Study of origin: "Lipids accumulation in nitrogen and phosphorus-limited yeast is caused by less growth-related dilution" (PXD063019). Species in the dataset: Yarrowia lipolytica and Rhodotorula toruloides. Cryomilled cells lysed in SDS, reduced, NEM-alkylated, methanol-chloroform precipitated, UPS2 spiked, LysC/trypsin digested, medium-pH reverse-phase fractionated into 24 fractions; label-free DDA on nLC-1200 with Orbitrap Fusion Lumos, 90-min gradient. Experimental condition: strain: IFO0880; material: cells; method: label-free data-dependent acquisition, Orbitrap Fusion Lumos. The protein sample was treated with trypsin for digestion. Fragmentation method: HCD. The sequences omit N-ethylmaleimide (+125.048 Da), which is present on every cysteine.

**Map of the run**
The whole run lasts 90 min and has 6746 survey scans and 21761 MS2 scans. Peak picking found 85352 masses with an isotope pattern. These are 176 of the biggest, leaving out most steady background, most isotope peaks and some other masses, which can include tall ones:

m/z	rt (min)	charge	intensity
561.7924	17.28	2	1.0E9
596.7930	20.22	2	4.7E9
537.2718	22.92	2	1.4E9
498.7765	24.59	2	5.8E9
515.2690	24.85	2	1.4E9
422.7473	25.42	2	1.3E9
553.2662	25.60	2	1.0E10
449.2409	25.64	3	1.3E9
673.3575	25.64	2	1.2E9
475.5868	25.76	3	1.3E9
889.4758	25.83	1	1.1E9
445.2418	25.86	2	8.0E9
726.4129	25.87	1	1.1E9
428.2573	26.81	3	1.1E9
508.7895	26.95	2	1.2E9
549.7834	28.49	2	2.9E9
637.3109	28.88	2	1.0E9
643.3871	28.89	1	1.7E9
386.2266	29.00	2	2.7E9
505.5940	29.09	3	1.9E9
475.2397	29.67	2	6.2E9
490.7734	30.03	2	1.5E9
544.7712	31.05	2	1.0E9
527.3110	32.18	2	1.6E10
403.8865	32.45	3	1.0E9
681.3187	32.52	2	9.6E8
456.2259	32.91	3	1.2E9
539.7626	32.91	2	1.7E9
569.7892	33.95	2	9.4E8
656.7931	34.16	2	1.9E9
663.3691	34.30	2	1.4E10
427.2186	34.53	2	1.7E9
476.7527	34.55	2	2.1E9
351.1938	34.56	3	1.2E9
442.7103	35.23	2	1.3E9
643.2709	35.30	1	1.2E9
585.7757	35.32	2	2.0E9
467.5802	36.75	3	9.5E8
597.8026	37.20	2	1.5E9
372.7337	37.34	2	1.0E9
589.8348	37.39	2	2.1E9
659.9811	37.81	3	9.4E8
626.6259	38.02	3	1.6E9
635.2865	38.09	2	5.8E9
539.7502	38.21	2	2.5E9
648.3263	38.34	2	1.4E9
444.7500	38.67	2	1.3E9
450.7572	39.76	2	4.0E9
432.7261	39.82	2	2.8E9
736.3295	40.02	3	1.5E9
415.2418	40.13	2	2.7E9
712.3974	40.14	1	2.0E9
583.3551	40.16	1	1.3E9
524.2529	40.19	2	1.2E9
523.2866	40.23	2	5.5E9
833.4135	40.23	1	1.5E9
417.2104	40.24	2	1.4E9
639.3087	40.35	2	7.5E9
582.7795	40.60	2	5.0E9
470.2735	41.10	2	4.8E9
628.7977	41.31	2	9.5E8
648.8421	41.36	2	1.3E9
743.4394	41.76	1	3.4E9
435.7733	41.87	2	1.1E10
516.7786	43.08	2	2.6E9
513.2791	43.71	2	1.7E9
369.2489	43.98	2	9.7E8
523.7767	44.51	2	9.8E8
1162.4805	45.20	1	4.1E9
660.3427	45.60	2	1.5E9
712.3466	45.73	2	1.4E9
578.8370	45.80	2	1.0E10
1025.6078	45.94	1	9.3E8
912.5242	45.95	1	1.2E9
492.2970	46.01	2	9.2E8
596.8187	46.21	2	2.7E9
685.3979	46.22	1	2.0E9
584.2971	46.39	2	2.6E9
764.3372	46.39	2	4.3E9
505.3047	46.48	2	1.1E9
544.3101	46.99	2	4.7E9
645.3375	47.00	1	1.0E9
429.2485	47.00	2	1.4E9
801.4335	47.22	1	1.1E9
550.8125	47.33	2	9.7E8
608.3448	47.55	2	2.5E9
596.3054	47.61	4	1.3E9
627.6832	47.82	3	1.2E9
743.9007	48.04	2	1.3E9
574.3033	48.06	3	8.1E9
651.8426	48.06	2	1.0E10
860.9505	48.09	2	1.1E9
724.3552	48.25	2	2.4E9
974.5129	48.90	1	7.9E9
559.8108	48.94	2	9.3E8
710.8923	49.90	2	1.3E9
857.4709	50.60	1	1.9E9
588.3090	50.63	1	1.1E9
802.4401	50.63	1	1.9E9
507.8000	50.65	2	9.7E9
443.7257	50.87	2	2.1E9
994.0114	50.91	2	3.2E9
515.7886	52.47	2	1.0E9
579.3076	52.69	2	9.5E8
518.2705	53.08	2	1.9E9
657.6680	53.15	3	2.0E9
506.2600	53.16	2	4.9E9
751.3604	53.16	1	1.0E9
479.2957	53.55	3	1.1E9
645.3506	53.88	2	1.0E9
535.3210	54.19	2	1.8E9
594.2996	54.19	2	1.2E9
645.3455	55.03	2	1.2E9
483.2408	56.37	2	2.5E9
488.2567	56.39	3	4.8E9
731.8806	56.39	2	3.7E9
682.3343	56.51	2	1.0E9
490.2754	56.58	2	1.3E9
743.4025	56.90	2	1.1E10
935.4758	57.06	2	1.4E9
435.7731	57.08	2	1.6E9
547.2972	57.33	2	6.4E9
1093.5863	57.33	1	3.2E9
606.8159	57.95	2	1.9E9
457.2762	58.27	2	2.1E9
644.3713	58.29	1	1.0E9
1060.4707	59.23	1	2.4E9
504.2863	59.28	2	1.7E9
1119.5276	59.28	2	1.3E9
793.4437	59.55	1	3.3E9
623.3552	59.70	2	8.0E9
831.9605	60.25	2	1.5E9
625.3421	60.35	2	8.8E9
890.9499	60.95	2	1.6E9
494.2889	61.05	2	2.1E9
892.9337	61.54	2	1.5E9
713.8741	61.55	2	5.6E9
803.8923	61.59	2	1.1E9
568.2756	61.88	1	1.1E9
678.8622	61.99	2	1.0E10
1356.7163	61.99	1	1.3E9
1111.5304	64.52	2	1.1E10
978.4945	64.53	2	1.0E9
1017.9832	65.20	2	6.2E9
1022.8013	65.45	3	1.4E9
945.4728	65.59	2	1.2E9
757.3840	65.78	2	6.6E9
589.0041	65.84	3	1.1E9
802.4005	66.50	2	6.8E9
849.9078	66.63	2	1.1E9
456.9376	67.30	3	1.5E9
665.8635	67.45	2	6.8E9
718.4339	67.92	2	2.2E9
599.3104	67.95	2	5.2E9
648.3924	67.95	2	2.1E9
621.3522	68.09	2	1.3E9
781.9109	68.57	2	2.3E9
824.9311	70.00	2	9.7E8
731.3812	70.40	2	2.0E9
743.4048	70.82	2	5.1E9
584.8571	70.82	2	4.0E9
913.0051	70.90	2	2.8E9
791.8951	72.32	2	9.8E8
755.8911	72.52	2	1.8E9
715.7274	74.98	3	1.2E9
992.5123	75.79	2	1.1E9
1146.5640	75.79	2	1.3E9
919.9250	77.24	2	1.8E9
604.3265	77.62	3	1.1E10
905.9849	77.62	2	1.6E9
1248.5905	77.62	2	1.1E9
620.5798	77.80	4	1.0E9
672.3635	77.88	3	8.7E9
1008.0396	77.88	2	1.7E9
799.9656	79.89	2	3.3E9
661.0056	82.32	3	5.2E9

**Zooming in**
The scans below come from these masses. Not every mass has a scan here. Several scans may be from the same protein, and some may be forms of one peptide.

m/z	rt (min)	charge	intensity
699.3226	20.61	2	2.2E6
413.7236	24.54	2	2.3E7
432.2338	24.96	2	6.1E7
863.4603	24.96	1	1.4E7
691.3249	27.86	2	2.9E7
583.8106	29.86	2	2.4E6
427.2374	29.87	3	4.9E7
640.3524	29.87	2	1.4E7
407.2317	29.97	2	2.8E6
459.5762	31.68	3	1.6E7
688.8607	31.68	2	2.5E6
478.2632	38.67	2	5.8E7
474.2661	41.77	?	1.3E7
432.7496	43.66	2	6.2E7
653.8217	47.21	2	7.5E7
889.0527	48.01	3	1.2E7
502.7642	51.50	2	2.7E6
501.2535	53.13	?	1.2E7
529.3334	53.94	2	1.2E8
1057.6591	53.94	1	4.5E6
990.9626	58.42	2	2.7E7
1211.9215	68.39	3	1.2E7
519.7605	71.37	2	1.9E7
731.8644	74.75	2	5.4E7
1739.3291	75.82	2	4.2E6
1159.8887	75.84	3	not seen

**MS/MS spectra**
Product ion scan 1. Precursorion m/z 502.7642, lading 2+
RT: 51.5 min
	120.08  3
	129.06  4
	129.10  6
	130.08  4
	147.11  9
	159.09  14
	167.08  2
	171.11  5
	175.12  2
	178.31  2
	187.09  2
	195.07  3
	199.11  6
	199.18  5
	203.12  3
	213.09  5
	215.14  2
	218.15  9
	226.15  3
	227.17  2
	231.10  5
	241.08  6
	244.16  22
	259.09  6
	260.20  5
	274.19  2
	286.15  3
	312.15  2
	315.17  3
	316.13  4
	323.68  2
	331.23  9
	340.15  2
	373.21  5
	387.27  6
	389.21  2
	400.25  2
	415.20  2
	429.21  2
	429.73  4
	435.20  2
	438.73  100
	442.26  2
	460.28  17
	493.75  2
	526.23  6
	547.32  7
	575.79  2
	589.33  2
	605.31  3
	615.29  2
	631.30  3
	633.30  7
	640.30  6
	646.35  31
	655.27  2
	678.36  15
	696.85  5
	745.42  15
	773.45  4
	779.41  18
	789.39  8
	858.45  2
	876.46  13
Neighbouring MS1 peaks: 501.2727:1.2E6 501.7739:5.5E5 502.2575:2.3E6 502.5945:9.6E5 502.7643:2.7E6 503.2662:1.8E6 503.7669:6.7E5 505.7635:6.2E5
Identified fragments: none
Shortlist: unassigned

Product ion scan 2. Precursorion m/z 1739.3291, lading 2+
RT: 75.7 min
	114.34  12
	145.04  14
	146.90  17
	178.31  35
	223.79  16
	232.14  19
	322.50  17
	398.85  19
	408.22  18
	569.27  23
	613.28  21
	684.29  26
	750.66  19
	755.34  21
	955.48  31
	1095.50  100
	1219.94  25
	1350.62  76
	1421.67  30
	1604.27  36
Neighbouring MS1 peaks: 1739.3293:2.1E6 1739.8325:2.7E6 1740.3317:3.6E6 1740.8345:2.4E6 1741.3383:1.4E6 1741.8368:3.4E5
Identified fragments: 232.14: y2, 569.27: y5, 684.29: y6, 755.34: y7, 955.48: b10, 1095.50: y11, 1350.62: y14, 1421.67: y15
Shortlist:
- AVTPALSEDAPFFTPAGQQQAPSAPGSVADSSYGR (confidence 0.60)
- anything else (confidence 0.40)

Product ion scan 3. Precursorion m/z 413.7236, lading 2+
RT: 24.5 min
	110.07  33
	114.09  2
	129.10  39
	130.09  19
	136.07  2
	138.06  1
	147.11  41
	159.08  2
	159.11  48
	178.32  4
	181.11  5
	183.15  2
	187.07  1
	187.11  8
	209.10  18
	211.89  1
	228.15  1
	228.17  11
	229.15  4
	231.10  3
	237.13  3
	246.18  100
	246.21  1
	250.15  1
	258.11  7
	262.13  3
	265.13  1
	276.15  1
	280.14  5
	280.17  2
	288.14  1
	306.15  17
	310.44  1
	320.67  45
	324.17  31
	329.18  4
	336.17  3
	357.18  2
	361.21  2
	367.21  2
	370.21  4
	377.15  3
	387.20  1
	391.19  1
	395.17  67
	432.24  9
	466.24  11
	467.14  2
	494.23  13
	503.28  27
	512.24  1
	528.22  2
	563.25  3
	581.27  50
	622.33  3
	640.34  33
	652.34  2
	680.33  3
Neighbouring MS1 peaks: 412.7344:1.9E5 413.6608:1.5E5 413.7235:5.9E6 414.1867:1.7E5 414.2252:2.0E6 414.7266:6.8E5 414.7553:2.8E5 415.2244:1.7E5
Identified fragments: 110.07: immonium H, 129.10: y1-H2O, 130.09: y1-NH3, 147.11: y1, 159.08: a2, 159.11: internal SV-CO, 181.11: internal AH-CO, 187.07: b2, 187.11: internal SV, 209.10: internal AH, 228.17: y2-H2O, 229.15: y2-NH3, 246.18: y2, 258.11: b3, 280.14: internal AAH, 306.15: internal HSV-H2O, 324.17: internal HSV, 377.15: b4-H2O, 395.17: b4, 563.25: b6-H2O, 581.27: b6, 652.34: a7, 680.33: b7
Shortlist:
- DAAHSVVK (confidence 0.45)
- anything else (confidence 0.55)

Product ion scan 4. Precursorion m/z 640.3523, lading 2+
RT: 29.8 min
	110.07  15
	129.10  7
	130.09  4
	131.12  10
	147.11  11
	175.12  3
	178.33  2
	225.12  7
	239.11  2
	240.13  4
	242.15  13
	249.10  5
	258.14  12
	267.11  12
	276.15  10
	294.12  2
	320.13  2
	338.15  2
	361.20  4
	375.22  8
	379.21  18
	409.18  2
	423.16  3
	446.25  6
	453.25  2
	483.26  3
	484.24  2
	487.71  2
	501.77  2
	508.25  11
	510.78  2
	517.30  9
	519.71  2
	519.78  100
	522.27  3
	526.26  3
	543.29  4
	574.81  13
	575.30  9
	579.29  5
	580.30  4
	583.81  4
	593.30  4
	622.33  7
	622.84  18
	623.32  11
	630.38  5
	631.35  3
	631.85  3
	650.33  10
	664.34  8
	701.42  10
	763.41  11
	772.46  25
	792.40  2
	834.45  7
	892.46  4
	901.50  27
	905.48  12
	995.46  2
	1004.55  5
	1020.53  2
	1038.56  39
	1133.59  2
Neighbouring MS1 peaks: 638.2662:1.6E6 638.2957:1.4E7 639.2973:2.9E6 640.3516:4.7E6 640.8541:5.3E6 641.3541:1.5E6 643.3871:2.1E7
Identified fragments: 110.07: immonium H, 129.10: y1-H2O, 130.09: y1-NH3, 147.11: y1, 225.12: b2-NH3, 239.11: internal HE-CO, 242.15: b2, 249.10: internal HE-H2O, 258.14: y2-H2O, 267.11: internal HE, 276.15: y2, 320.13: internal HEA-H2O, 338.15: internal HEA, 361.20: b3-H2O, 375.22: y3, 379.21: b3, 409.18: internal HEAA, 453.25: b9^2+, 508.25: b4, 510.78: y10-H2O^2+, 517.30: y5, 519.78: y10^2+, 574.81: y11-H2O^2+, 575.30: y11-NH3^2+, 579.29: b5, 583.81: y11^2+, 622.33: a6, 630.38: y6, 631.35: parent-H2O^2+, 631.85: parent-NH3^2+, 650.33: b6, 701.42: y7, 763.41: b7, 772.46: y8, 834.45: b8, 901.50: y9, 905.48: b9, 1004.55: b10, 1038.56: y10, 1133.59: b11
Shortlist:
- LQHEAAIAAVEK (confidence 0.99)

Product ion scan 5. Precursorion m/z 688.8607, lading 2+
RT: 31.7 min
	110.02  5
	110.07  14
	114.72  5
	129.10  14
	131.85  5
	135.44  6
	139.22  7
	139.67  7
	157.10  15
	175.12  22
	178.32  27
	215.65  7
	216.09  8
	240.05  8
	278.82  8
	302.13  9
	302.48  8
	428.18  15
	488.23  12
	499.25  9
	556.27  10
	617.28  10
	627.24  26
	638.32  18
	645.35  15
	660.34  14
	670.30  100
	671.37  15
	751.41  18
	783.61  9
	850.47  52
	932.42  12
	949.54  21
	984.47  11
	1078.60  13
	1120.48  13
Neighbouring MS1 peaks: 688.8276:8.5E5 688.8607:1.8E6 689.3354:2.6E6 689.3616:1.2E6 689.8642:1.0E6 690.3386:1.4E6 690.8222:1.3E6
Identified fragments: 129.10: y1-H2O, 157.10: a2, 302.13: y3-NH3, 428.18: b4, 638.32: y5, 645.35: y11^2+, 751.41: y6, 850.47: y7, 949.54: y8, 1078.60: y9
Shortlist:
- SPNEVVIYRDGK (confidence 0.99)

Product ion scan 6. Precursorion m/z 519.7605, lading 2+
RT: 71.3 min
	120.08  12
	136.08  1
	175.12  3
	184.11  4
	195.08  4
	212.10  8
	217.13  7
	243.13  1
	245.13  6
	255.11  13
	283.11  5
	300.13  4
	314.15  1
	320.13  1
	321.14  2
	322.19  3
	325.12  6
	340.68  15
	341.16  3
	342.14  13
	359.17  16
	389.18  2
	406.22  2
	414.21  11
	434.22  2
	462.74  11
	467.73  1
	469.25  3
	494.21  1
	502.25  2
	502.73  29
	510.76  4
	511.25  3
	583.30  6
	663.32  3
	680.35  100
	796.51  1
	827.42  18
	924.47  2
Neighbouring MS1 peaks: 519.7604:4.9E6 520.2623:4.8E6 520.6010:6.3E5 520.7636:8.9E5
Identified fragments: 120.08: immonium F, 175.12: y1, 184.11: a2, 195.08: b2-NH3, 212.10: b2, 217.13: internal PF-CO, 245.13: internal PF, 322.19: y2, 340.68: y5^2+, 341.16: b3-H2O, 342.14: b3-NH3, 359.17: b3, 414.21: y6^2+, 462.74: y7^2+, 469.25: y3, 510.76: parent-H2O^2+, 511.25: parent-NH3^2+, 583.30: y4, 663.32: y5-NH3, 680.35: y5, 827.42: y6, 924.47: y7
Shortlist:
- NPFPNFFR (confidence 0.99)

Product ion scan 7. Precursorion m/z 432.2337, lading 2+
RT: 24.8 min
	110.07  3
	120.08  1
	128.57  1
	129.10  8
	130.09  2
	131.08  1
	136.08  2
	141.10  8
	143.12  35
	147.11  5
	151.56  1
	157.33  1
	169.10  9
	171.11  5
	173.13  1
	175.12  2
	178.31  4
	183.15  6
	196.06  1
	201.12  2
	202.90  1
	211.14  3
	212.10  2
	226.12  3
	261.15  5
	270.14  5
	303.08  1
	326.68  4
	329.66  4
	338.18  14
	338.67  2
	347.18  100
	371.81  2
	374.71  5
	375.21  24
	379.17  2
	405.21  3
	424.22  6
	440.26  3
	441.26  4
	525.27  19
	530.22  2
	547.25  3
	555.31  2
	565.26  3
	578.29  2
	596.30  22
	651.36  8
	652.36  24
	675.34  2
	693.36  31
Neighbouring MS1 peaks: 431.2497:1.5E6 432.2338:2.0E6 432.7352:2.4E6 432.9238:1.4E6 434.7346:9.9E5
Identified fragments: 129.10: y1-H2O, 130.09: y1-NH3, 136.08: immonium Y, 141.10: internal PA-CO, 143.12: a2, 147.11: y1, 169.10: internal PA, 171.11: b2, 183.15: internal LP-CO, 211.14: internal LP, 261.15: y2, 270.14: internal PAT, 338.18: y6-H2O^2+, 338.67: y6-NH3^2+, 347.18: y6^2+, 424.22: y3, 525.27: y4, 547.25: internal PATYN, 578.29: y5-H2O, 596.30: y5, 675.34: y6-H2O, 693.36: y6
Shortlist:
- GLPATYNK (confidence 0.99)

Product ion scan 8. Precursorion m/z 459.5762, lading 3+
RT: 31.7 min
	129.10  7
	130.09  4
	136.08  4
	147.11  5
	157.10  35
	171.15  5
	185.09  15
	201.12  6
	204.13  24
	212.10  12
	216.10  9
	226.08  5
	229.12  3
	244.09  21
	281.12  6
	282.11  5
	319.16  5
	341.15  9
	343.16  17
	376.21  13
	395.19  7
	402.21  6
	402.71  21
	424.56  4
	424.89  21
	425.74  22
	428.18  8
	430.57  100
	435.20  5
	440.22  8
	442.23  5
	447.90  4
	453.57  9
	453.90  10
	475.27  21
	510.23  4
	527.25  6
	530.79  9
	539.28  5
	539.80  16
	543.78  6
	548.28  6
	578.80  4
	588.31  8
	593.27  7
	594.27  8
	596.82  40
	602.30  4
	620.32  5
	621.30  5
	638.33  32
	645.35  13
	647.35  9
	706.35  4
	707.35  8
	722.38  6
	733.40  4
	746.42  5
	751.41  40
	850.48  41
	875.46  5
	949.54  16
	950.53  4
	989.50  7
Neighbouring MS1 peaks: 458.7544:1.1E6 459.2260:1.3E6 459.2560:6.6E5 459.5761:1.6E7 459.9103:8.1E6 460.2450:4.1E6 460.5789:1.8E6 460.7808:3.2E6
The same neutral mass as scan 5, at another charge and at about the same time. Shared peaks include scan 5's b4, y5, y6, y7, y8 and y11^2+.
Identified fragments: 129.10: y1-H2O, 130.09: y1-NH3, 136.08: immonium Y, 147.11: y1, 157.10: a2, 185.09: b2, 201.12: internal EV-CO, 204.13: y2, 212.10: internal PN, 216.10: internal NE-CO, 226.08: internal NE-H2O, 229.12: internal EV, 244.09: internal NE, 281.12: b3-H2O, 282.11: b3-NH3, 319.16: y3, 341.15: internal PNE, 343.16: internal NEV, 376.21: y6^2+, 425.74: y7^2+, 428.18: b4, 430.57: y11^3+, 435.20: internal YRD, 440.22: internal PNEV, 442.23: internal NEVV, 453.57: parent-H2O^3+, 453.90: parent-NH3^3+, 475.27: y8^2+, 527.25: b5, 530.79: y9-H2O^2+, 539.28: internal PNEVV, 539.80: y9^2+, 548.28: internal IYRD, 588.31: y10-NH3^2+, 596.82: y10^2+, 620.32: y5-H2O, 621.30: y5-NH3, 638.33: y5, 645.35: y11^2+, 733.40: y6-H2O, 751.41: y6, 850.48: y7, 949.54: y8
Shortlist:
- SPNEVVIYRDGK (confidence 0.99)

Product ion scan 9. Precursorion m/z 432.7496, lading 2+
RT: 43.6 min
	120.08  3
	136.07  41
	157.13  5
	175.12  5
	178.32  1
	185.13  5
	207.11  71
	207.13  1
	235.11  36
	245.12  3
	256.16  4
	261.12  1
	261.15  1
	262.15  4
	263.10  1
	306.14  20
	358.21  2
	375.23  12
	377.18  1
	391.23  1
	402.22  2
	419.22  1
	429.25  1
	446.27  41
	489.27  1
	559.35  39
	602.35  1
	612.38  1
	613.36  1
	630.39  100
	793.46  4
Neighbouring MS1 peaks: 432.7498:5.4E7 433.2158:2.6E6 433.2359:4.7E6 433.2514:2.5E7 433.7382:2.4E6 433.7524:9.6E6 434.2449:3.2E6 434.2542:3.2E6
Identified fragments: 136.07: immonium Y, 157.13: internal AL-CO, 175.12: y1, 185.13: internal AL, 207.11: a2, 235.11: b2, 245.12: y2-NH3, 256.16: internal ALA, 262.15: y2, 306.14: b3, 358.21: y3-NH3, 375.23: y3, 391.23: a4, 419.22: b4, 429.25: y4-NH3, 446.27: y4, 559.35: y5, 612.38: y6-H2O, 613.36: y6-NH3, 630.39: y6, 793.46: y7
Shortlist:
- AYALALSR (confidence 0.99)

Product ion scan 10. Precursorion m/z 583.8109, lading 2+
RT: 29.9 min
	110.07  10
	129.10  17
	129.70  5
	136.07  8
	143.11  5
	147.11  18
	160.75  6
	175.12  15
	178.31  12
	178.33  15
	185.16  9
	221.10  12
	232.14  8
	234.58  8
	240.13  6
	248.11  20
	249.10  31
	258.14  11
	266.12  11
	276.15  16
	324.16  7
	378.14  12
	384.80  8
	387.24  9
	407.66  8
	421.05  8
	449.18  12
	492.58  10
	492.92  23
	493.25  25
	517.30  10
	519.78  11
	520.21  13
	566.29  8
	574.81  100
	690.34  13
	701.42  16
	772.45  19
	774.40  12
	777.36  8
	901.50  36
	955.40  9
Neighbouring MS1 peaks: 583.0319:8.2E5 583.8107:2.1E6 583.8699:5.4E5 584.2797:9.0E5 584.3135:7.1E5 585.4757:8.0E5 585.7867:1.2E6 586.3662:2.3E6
Against scan 4, this peptide measures about 113.08 Da lighter. The two peak together, so the shorter may have broken off the longer in the ion source. Shared peaks include scan 4's y1, y2, y5, y7, y8, y9 and y10^2+. Shifted by that mass: that scan's b3 to 266.12 (b2 here).
Identified fragments: 110.07: immonium H, 129.10: y1-H2O, 147.11: y1, 248.11: b2-H2O, 249.10: b2-NH3, 258.14: y2-H2O, 266.12: b2, 276.15: y2, 378.14: b3-NH3, 449.18: b4-NH3, 517.30: y5, 519.78: y10^2+, 520.21: b5-NH3, 574.81: parent-H2O^2+, 701.42: y7, 772.45: y8, 774.40: b8-H2O, 901.50: y9
Shortlist:
- QHEAAIAAVEK (confidence 0.99)

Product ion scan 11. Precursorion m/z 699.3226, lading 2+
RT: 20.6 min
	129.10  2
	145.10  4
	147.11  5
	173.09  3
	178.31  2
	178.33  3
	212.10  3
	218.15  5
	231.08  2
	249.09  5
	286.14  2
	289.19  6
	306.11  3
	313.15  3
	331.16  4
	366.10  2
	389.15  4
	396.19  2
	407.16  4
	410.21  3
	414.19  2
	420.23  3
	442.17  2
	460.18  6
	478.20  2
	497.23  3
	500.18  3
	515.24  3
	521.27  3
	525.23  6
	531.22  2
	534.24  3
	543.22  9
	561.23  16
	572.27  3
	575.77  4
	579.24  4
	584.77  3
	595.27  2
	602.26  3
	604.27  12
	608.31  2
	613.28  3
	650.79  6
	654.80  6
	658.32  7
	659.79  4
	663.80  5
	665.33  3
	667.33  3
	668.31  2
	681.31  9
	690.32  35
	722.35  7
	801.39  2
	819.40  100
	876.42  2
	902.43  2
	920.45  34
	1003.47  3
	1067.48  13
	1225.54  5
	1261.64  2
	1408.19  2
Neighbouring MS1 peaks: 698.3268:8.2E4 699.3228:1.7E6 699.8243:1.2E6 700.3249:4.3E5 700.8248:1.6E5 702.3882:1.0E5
Identified fragments: 129.10: y1-H2O, 145.10: a2, 147.11: y1, 173.09: b2, 212.10: b3-H2O, 218.15: y2, 231.08: internal TM[Oxidation]-H2O, 249.09: internal TM[Oxidation], 289.19: y3, 306.11: internal GTM[Oxidation], 313.15: b4-H2O, 331.16: b4, 407.16: internal TGTM[Oxidation], 410.21: y9^2+, 420.23: y4, 460.18: b5-H2O, 478.20: b5, 515.24: b6-CH4SO, 521.27: y5, 525.23: y11-H2O^2+, 531.22: internal PGGSTM, 534.24: y11^2+, 561.23: b6-H2O, 575.77: y12-H2O^2+, 579.24: b6, 584.77: y12^2+, 604.27: y13-H2O^2+, 608.31: y6, 613.28: y13^2+, 654.80: y14-H2O^2+, 663.80: y14^2+, 665.33: y7, 667.33: parent-CH4SO^2+, 690.32: parent-H2O^2+, 722.35: y8, 801.39: y9-H2O, 819.40: y9, 902.43: y10-H2O, 920.45: y10, 1067.48: y11, 1225.54: y13
Shortlist:
- ATGTM[Oxidation]TPGGSTMAAK (confidence 0.99)

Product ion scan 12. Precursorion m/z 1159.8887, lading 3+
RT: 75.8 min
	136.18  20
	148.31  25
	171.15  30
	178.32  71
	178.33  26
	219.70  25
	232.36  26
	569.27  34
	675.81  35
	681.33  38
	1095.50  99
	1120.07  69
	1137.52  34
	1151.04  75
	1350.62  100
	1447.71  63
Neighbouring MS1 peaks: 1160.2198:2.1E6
Identified fragments: 569.27: y5, 675.81: y14^2+, 1095.50: y11, 1350.62: y14, 1447.71: b14
Shortlist:
- AVTPALSEDAPFFTPAGQQQAPSAPGSVADSSYGR (confidence 0.60)
- anything else (confidence 0.40)

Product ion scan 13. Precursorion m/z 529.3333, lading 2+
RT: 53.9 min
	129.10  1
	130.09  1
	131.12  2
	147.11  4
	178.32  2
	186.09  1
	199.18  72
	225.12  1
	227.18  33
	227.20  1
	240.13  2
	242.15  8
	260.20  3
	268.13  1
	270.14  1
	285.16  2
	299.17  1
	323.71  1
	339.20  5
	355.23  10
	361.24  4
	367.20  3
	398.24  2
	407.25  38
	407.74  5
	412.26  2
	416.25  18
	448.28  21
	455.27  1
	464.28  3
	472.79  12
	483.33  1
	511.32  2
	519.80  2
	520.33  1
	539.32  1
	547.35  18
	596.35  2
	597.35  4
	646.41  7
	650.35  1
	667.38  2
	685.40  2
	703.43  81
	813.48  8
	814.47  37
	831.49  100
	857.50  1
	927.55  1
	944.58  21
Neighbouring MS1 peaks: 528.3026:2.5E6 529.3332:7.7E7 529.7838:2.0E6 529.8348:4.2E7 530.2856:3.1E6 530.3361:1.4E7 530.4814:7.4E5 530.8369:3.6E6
Identified fragments: 129.10: y1-H2O, 130.09: y1-NH3, 147.11: y1, 186.09: internal QG, 199.18: a2, 227.18: b2, 242.15: internal LQ, 260.20: y2, 285.16: internal QGV, 299.17: internal LQG, 323.71: y6^2+, 355.23: b3, 361.24: y3, 398.24: internal LQGV, 407.25: y8-H2O^2+, 407.74: y8-NH3^2+, 412.26: b4, 416.25: y8^2+, 448.28: y4, 464.28: y9-NH3^2+, 472.79: y9^2+, 483.33: a5, 511.32: b5, 520.33: parent-H2O^2+, 547.35: y5, 646.41: y6, 703.43: y7, 813.48: y8-H2O, 814.47: y8-NH3, 831.49: y8, 927.55: y9-NH3, 944.58: y9
Shortlist:
- ILQGVVSTLK (confidence 0.99)

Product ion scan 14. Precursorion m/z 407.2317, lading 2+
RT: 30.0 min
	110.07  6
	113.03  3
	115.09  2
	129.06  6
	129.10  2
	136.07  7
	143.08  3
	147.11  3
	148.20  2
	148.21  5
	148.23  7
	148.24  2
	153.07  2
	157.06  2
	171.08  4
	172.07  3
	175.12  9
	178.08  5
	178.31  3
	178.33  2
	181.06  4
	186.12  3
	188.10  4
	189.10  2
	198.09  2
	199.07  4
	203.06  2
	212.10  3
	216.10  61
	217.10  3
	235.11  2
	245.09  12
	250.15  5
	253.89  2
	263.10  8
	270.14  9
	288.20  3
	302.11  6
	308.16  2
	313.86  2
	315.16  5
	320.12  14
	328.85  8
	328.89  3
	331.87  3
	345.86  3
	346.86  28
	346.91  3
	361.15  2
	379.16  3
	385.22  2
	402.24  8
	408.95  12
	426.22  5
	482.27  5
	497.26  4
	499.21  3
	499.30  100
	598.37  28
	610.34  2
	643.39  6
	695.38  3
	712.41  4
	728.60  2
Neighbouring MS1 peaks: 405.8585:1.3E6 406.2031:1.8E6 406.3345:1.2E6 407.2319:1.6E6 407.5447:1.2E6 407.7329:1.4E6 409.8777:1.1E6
Identified fragments: 175.12: y1, 188.10: a2, 198.09: b2-H2O, 199.07: b2-NH3, 212.10: internal PN, 216.10: b2, 250.15: y4^2+, 288.20: y2, 315.16: b3, 385.22: y3-NH3, 402.24: y3, 482.27: y4-NH3, 499.30: y4, 598.37: y5, 695.38: y6-NH3, 712.41: y6
Shortlist:
- TNVPNLR (confidence 0.99)

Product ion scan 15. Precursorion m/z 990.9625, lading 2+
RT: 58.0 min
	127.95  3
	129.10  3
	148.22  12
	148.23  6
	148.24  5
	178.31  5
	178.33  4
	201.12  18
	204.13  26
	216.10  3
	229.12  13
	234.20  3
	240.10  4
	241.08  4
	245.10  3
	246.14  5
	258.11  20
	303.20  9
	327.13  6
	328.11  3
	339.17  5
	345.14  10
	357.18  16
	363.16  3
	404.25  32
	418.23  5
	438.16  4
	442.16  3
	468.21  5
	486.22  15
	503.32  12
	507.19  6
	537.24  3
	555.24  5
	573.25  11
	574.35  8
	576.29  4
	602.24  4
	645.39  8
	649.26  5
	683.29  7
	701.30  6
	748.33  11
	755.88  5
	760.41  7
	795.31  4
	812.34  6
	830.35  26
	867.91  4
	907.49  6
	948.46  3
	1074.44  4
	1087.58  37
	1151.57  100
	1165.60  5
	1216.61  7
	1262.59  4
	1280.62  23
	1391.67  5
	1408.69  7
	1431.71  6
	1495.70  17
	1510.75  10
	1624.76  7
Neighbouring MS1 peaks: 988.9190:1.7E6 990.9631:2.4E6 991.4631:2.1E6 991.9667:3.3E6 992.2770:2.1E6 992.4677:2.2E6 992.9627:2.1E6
Identified fragments: 129.10: y1-H2O, 201.12: a2, 204.13: y2, 216.10: internal SQ, 229.12: b2, 240.10: internal QE-H2O, 245.10: internal PM[Oxidation], 258.11: internal QE, 303.20: y3, 327.13: internal QES-H2O, 339.17: b3-H2O, 345.14: internal QES, 357.18: b3, 404.25: y4, 468.21: b4-H2O, 486.22: b4, 503.32: y5, 507.19: internal PM[Oxidation]FD, 555.24: b5-H2O, 573.25: b5, 574.35: y6, 576.29: y11^2+, 645.39: y7, 649.26: internal PM[Oxidation]FDAA, 683.29: b6-H2O, 701.30: b6, 760.41: y8, 812.34: b7-H2O, 830.35: b7, 867.91: y16-H2O^2+, 907.49: y9, 1074.44: b9, 1087.58: y11-CH4SO, 1151.57: y11, 1216.61: y12-CH4SO, 1262.59: y12-H2O, 1280.62: y12, 1391.67: y13-NH3, 1408.69: y13, 1431.71: y14-CH4SO, 1495.70: y14, 1624.76: y15
Shortlist:
- DLQESQEPM[Oxidation]FDAAVTVGK (confidence 0.99)

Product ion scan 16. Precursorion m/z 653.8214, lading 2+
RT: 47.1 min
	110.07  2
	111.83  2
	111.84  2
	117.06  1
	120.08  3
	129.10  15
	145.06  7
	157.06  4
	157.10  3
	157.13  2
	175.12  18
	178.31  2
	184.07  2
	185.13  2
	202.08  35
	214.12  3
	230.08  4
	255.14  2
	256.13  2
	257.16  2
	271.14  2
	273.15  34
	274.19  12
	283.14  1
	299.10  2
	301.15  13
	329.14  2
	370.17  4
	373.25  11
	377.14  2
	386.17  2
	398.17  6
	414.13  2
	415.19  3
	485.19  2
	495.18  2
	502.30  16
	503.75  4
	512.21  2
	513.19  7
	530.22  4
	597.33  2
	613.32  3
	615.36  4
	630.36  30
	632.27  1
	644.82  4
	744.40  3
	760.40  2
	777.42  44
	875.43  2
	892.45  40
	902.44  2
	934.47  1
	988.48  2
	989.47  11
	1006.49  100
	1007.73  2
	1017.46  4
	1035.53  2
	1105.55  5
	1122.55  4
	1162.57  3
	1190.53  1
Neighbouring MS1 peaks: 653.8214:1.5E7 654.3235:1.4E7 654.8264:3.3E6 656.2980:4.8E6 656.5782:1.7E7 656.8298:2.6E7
Identified fragments: 117.06: a2, 120.08: immonium F, 129.10: internal GV-CO, 145.06: b2, 157.10: internal GV, 175.12: y1, 184.07: b3-H2O, 202.08: b3, 214.12: internal VN, 230.08: internal ND, 257.16: y2-NH3, 271.14: internal GVN, 273.15: a4, 274.19: y2, 283.14: b4-H2O, 301.15: b4, 329.14: internal VND, 373.25: y3, 377.14: internal NDF, 386.17: internal GVND, 398.17: b5-NH3, 415.19: b5, 502.30: y4, 503.75: y8^2+, 512.21: b6-H2O, 513.19: b6-NH3, 530.22: b6, 613.32: y5-NH3, 630.36: y5, 644.82: parent-H2O^2+, 760.40: y6-NH3, 777.42: y6, 875.43: y7-NH3, 892.45: y7, 988.48: y8-H2O, 989.47: y8-NH3, 1006.49: y8, 1105.55: y9, 1162.57: y10
Shortlist:
- SGGVNDFQEVVR (confidence 0.99)

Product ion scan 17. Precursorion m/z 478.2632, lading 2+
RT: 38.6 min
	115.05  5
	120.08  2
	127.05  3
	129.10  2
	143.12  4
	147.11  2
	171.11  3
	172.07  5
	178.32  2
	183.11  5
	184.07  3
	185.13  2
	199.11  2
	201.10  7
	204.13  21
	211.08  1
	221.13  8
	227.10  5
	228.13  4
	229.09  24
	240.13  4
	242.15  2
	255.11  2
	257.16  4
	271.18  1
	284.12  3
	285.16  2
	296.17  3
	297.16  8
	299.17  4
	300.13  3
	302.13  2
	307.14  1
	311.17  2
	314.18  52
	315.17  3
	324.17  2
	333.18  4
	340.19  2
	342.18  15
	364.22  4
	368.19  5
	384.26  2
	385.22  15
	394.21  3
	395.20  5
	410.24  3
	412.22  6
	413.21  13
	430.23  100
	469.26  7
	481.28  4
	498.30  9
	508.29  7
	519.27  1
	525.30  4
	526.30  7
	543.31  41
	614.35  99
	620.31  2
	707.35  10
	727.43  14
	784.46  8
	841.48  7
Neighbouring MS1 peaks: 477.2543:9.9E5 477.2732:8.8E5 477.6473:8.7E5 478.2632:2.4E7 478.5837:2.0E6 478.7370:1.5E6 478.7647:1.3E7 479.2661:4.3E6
Identified fragments: 115.05: b2, 129.10: y1-H2O, 143.12: internal GL-CO, 147.11: y1, 171.11: internal GL, 172.07: b3, 185.13: internal LA, 199.11: internal PE-CO, 201.10: a4, 204.13: y2, 211.08: b4-H2O, 227.10: internal PE, 228.13: internal GGL, 229.09: b4, 242.15: internal GLA, 284.12: internal PEG, 285.16: internal GGGL, 299.17: internal GGLA, 314.18: a5, 315.17: y3-H2O, 324.17: b5-H2O, 333.18: y3, 342.18: b5, 364.22: y7^2+, 385.22: a6, 395.20: b6-H2O, 412.22: y4-H2O, 413.21: b6, 430.23: y4, 469.26: parent-H2O^2+, 498.30: a7, 508.29: b7-H2O, 525.30: y5-H2O, 526.30: b7, 543.31: y5, 614.35: y6, 727.43: y7, 784.46: y8, 841.48: y9
Shortlist:
- GGGGLALPEGK (confidence 0.99)

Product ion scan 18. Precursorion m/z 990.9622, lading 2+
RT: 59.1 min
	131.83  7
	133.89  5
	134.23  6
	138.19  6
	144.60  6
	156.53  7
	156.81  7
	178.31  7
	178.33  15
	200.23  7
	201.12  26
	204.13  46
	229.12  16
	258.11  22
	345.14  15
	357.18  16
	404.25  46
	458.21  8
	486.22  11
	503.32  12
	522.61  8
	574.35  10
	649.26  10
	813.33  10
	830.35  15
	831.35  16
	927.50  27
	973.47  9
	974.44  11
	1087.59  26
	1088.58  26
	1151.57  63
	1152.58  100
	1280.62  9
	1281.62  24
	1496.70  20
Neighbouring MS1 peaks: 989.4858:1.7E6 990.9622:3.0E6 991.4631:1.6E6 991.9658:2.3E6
Same precursor as scan 15. Recurring here: scan 15's b4, b7, y2, y4, y5, y6, y11 and y12.
Identified fragments: 201.12: a2, 204.13: y2, 229.12: b2, 258.11: internal QE, 345.14: internal QES, 357.18: b3, 404.25: y4, 486.22: b4, 503.32: y5, 574.35: y6, 649.26: internal PM[Oxidation]FDAA, 813.33: b7-NH3, 830.35: b7, 1151.57: y11, 1280.62: y12
Shortlist:
- DLQESQEPM[Oxidation]FDAAVTVGK (confidence 0.99)

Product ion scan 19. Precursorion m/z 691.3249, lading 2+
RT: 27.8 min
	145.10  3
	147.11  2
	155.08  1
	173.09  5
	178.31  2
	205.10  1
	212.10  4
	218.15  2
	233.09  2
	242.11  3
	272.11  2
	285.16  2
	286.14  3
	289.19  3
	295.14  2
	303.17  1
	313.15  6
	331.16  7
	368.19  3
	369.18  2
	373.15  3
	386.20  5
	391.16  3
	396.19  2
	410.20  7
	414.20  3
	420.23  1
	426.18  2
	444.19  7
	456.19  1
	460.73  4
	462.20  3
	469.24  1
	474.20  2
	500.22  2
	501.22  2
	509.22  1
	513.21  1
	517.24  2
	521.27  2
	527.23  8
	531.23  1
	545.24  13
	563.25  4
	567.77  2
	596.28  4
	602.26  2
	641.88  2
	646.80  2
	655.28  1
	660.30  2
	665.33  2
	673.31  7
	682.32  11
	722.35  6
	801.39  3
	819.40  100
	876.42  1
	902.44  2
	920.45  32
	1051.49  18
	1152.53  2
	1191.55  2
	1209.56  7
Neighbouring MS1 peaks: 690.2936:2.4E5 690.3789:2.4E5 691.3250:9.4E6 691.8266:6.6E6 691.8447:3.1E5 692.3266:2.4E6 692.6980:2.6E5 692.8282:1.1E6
Relative to scan 11, the neutral mass is about 16.00 Da lighter. Recurring here: scan 11's y3, y4, y5, y7, y8, y9, y9^2+ and y10. Moved by the same mass: scan 11's b5 to 462.20, b6 to 563.25, y11 to 1051.49, y13 to 1209.56.
Identified fragments: 145.10: a2, 147.11: y1, 155.08: b2-H2O, 173.09: b2, 205.10: internal TM-CO, 212.10: b3-H2O, 218.15: y2, 233.09: internal TM, 289.19: y3, 303.17: a4, 313.15: b4-H2O, 331.16: b4, 391.16: internal TGTM, 410.20: y9^2+, 420.23: y4, 444.19: b5-H2O, 460.73: y10^2+, 462.20: b5, 517.24: y11-H2O^2+, 521.27: y5, 531.23: internal PGGSTM, 545.24: b6-H2O, 563.25: b6, 567.77: y12-H2O^2+, 596.28: y13-H2O^2+, 646.80: y14-H2O^2+, 660.30: b7, 665.33: y7, 682.32: parent-H2O^2+, 722.35: y8, 801.39: y9-H2O, 819.40: y9, 902.44: y10-H2O, 920.45: y10, 1051.49: y11, 1152.53: y12, 1191.55: y13-H2O, 1209.56: y13
Shortlist:
- ATGTMTPGGSTMAAK (confidence 0.99)

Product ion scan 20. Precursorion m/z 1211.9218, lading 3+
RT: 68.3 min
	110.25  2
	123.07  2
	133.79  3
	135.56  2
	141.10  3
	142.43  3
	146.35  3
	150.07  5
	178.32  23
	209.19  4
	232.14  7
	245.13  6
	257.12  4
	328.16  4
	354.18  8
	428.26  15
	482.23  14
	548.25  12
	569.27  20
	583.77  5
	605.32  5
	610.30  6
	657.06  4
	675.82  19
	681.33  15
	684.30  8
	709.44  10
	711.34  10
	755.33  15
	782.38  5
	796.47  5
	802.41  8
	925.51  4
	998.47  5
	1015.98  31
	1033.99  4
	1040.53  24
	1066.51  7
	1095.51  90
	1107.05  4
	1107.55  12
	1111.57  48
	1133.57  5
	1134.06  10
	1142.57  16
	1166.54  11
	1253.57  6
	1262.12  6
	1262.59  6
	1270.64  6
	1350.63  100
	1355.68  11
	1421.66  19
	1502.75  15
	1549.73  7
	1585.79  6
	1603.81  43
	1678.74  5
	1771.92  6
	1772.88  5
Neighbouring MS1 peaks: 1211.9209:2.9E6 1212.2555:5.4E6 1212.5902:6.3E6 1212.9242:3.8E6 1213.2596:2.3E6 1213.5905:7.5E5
Identified fragments: 232.14: y2, 245.13: internal PF, 257.12: internal QQ, 328.16: internal QQA, 354.18: internal PAGQ, 428.26: b4, 482.23: y4, 548.25: y11^2+, 569.27: y5, 583.77: y12^2+, 610.30: internal PAGQQQ, 675.82: y14^2+, 684.30: y6, 709.44: b7, 711.34: y15^2+, 755.33: y7, 796.47: b8, 802.41: b15^2+, 925.51: b9, 1015.98: y21^2+, 1040.53: b10, 1066.51: y22^2+, 1095.51: y11, 1107.05: b21^2+, 1111.57: b11, 1133.57: b22-H2O^2+, 1134.06: b22-NH3^2+, 1142.57: b22^2+, 1166.54: y12, 1253.57: y13, 1350.63: y14, 1355.68: b13, 1421.66: y15, 1502.75: b14, 1549.73: y16, 1585.79: b15-H2O, 1603.81: b15, 1771.92: b17
Shortlist:
- RAVTPALSEDAPFFTPAGQQQAPSAPGSVADSSYGR (confidence 0.99)

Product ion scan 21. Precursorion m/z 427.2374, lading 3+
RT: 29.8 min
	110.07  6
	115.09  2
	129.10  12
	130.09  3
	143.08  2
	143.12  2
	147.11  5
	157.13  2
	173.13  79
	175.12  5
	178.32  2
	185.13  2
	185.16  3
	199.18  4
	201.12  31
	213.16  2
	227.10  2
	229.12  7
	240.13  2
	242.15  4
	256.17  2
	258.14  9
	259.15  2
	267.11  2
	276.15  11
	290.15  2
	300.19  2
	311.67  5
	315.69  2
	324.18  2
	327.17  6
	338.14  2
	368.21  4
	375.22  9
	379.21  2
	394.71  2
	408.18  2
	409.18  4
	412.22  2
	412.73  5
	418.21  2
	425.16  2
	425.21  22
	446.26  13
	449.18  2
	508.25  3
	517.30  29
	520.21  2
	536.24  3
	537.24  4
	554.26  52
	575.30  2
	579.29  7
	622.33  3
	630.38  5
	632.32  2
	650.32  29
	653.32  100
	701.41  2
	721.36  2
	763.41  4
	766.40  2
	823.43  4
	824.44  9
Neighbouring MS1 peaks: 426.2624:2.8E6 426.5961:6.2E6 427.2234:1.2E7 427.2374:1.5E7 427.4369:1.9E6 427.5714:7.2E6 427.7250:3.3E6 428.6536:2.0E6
Same neutral mass as scan 4, at another charge and at about the same time. Recurring here: scan 4's b6, b7, y1, y2, y3, y5, y6 and y7.
Identified fragments: 110.07: immonium H, 129.10: y1-H2O, 130.09: y1-NH3, 147.11: y1, 242.15: b2, 256.17: internal AAI, 258.14: y2-H2O, 259.15: y5^2+, 276.15: y2, 290.15: b5^2+, 315.69: y6^2+, 338.14: internal HEA, 375.22: y3, 379.21: b3, 409.18: internal HEAA, 446.26: y4, 508.25: b4, 517.30: y5, 575.30: y11-NH3^2+, 579.29: b5, 622.33: a6, 630.38: y6, 632.32: b6-H2O, 650.32: b6, 701.41: y7, 763.41: b7
Shortlist:
- LQHEAAIAAVEK (confidence 0.99)

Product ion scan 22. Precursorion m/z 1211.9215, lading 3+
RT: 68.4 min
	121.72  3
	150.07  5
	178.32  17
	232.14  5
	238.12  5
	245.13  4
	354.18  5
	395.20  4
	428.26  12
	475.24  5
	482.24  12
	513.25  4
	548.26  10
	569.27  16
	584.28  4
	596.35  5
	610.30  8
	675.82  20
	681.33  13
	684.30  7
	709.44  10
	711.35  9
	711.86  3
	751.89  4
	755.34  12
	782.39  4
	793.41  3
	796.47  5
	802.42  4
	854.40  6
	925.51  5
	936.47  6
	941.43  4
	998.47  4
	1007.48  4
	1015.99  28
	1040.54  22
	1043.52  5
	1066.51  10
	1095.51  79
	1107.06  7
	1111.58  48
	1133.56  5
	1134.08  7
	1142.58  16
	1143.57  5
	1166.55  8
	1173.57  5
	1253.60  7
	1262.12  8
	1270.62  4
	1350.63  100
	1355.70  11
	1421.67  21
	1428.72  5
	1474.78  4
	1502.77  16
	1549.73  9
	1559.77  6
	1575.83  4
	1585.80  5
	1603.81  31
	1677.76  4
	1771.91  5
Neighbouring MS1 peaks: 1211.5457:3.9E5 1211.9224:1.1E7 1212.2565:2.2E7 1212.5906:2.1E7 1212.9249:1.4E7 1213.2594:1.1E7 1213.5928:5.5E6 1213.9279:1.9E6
The same precursor as scan 20 and at about the same time. The peaks in common include scan 20's y13, y14, y14^2+, y15, y15^2+, y16, y21^2+ and y22^2+.
Identified fragments: 232.14: y2, 245.13: internal PF, 354.18: internal PAGQ, 395.20: y3, 428.26: b4, 482.24: y4, 548.26: y11^2+, 569.27: y5, 596.35: b6, 610.30: internal PAGQQQ, 675.82: y14^2+, 684.30: y6, 709.44: b7, 711.35: y15^2+, 751.89: b14^2+, 755.34: y7, 793.41: b15-H2O^2+, 796.47: b8, 802.42: b15^2+, 854.40: y8, 925.51: b9, 941.43: y9, 998.47: y10, 1007.48: y21-NH3^2+, 1015.99: y21^2+, 1040.54: b10, 1066.51: y22^2+, 1095.51: y11, 1107.06: b21^2+, 1111.58: b11, 1133.56: b22-H2O^2+, 1142.58: b22^2+, 1166.55: y12, 1253.60: y13, 1262.12: y25^2+, 1350.63: y14, 1355.70: b13, 1421.67: y15, 1474.78: a14, 1502.77: b14, 1549.73: y16, 1575.83: a15, 1585.80: b15-H2O, 1603.81: b15, 1677.76: y17, 1771.91: b17
Shortlist:
- RAVTPALSEDAPFFTPAGQQQAPSAPGSVADSSYGR (confidence 0.99)

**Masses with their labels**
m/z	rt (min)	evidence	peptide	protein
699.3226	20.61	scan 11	ATGTM[Oxidation]TPGGSTMAAK	PAN2-PAN3 deadenylation complex subunit PAN3 (A0A0K3CNA9)
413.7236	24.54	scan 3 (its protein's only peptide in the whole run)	DAAHSVVK (only a guess)	Uncharacterized protein (A0A0K3CCL3), if the peptide is right (rests on one peptide)
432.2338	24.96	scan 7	GLPATYNK	argininosuccinate lyase (A0A511K9S5)
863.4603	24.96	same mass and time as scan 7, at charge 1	GLPATYNK	argininosuccinate lyase (A0A511K9S5)
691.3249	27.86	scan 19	ATGTMTPGGSTMAAK	PAN2-PAN3 deadenylation complex subunit PAN3 (A0A0K3CNA9)
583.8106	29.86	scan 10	QHEAAIAAVEK	PAN2-PAN3 deadenylation complex subunit PAN3 (A0A0K3CNA9)
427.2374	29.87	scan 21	LQHEAAIAAVEK	PAN2-PAN3 deadenylation complex subunit PAN3 (A0A0K3CNA9)
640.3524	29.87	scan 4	LQHEAAIAAVEK	PAN2-PAN3 deadenylation complex subunit PAN3 (A0A0K3CNA9)
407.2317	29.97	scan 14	TNVPNLR	AMP deaminase (A0A0K3CQE8)
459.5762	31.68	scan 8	SPNEVVIYRDGK	AMP deaminase (A0A0K3CQE8)
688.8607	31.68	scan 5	SPNEVVIYRDGK	AMP deaminase (A0A0K3CQE8)
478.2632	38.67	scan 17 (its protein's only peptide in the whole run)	GGGGLALPEGK	Transcription initiation factor TFIID subunit 13 (A0A061B0E8) (rests on one peptide)
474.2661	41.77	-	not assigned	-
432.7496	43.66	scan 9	AYALALSR	argininosuccinate lyase (A0A511K9S5)
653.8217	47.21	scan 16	SGGVNDFQEVVR	AMP deaminase (A0A0K3CQE8)
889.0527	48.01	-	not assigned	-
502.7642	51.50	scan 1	not assigned	-
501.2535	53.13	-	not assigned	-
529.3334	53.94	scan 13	ILQGVVSTLK	argininosuccinate lyase (A0A511K9S5)
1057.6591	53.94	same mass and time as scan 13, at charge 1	ILQGVVSTLK	argininosuccinate lyase (A0A511K9S5)
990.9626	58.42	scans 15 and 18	DLQESQEPM[Oxidation]FDAAVTVGK	argininosuccinate lyase (A0A511K9S5)
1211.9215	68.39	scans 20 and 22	RAVTPALSEDAPFFTPAGQQQAPSAPGSVADSSYGR	PAN2-PAN3 deadenylation complex subunit PAN3 (A0A0K3CNA9)
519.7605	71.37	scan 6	NPFPNFFR	AMP deaminase (A0A0K3CQE8)
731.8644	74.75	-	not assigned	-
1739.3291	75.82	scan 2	AVTPALSEDAPFFTPAGQQQAPSAPGSVADSSYGR (uncertain)	PAN2-PAN3 deadenylation complex subunit PAN3 (A0A0K3CNA9), if the peptide is right
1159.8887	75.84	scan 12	AVTPALSEDAPFFTPAGQQQAPSAPGSVADSSYGR (uncertain)	PAN2-PAN3 deadenylation complex subunit PAN3 (A0A0K3CNA9), if the peptide is right

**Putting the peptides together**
- Scans 4, 10, 11, 19, 20, 21 and 22: 4 peptides of PAN2-PAN3 deadenylation complex subunit PAN3 (FGENESH: predicted gene_13.154, A0A0K3CNA9). These scans cover residues 92-106, 114-149 and 363-374 of its 746 residues. Scans 2 and 12 may belong here too.
- Scans 5, 6, 8, 14 and 16: 4 peptides of AMP deaminase (FGENESH: predicted gene_16.110, A0A0K3CQE8). These scans cover residues 448-459, 591-602, 753-760 and 839-845 of its 934 residues.
- Scans 7, 9, 13, 15 and 18: 4 peptides of argininosuccinate lyase (Rt10032_c02g1096, A0A511K9S5). These scans cover residues 45-52, 320-345 and 349-358 of its 468 residues.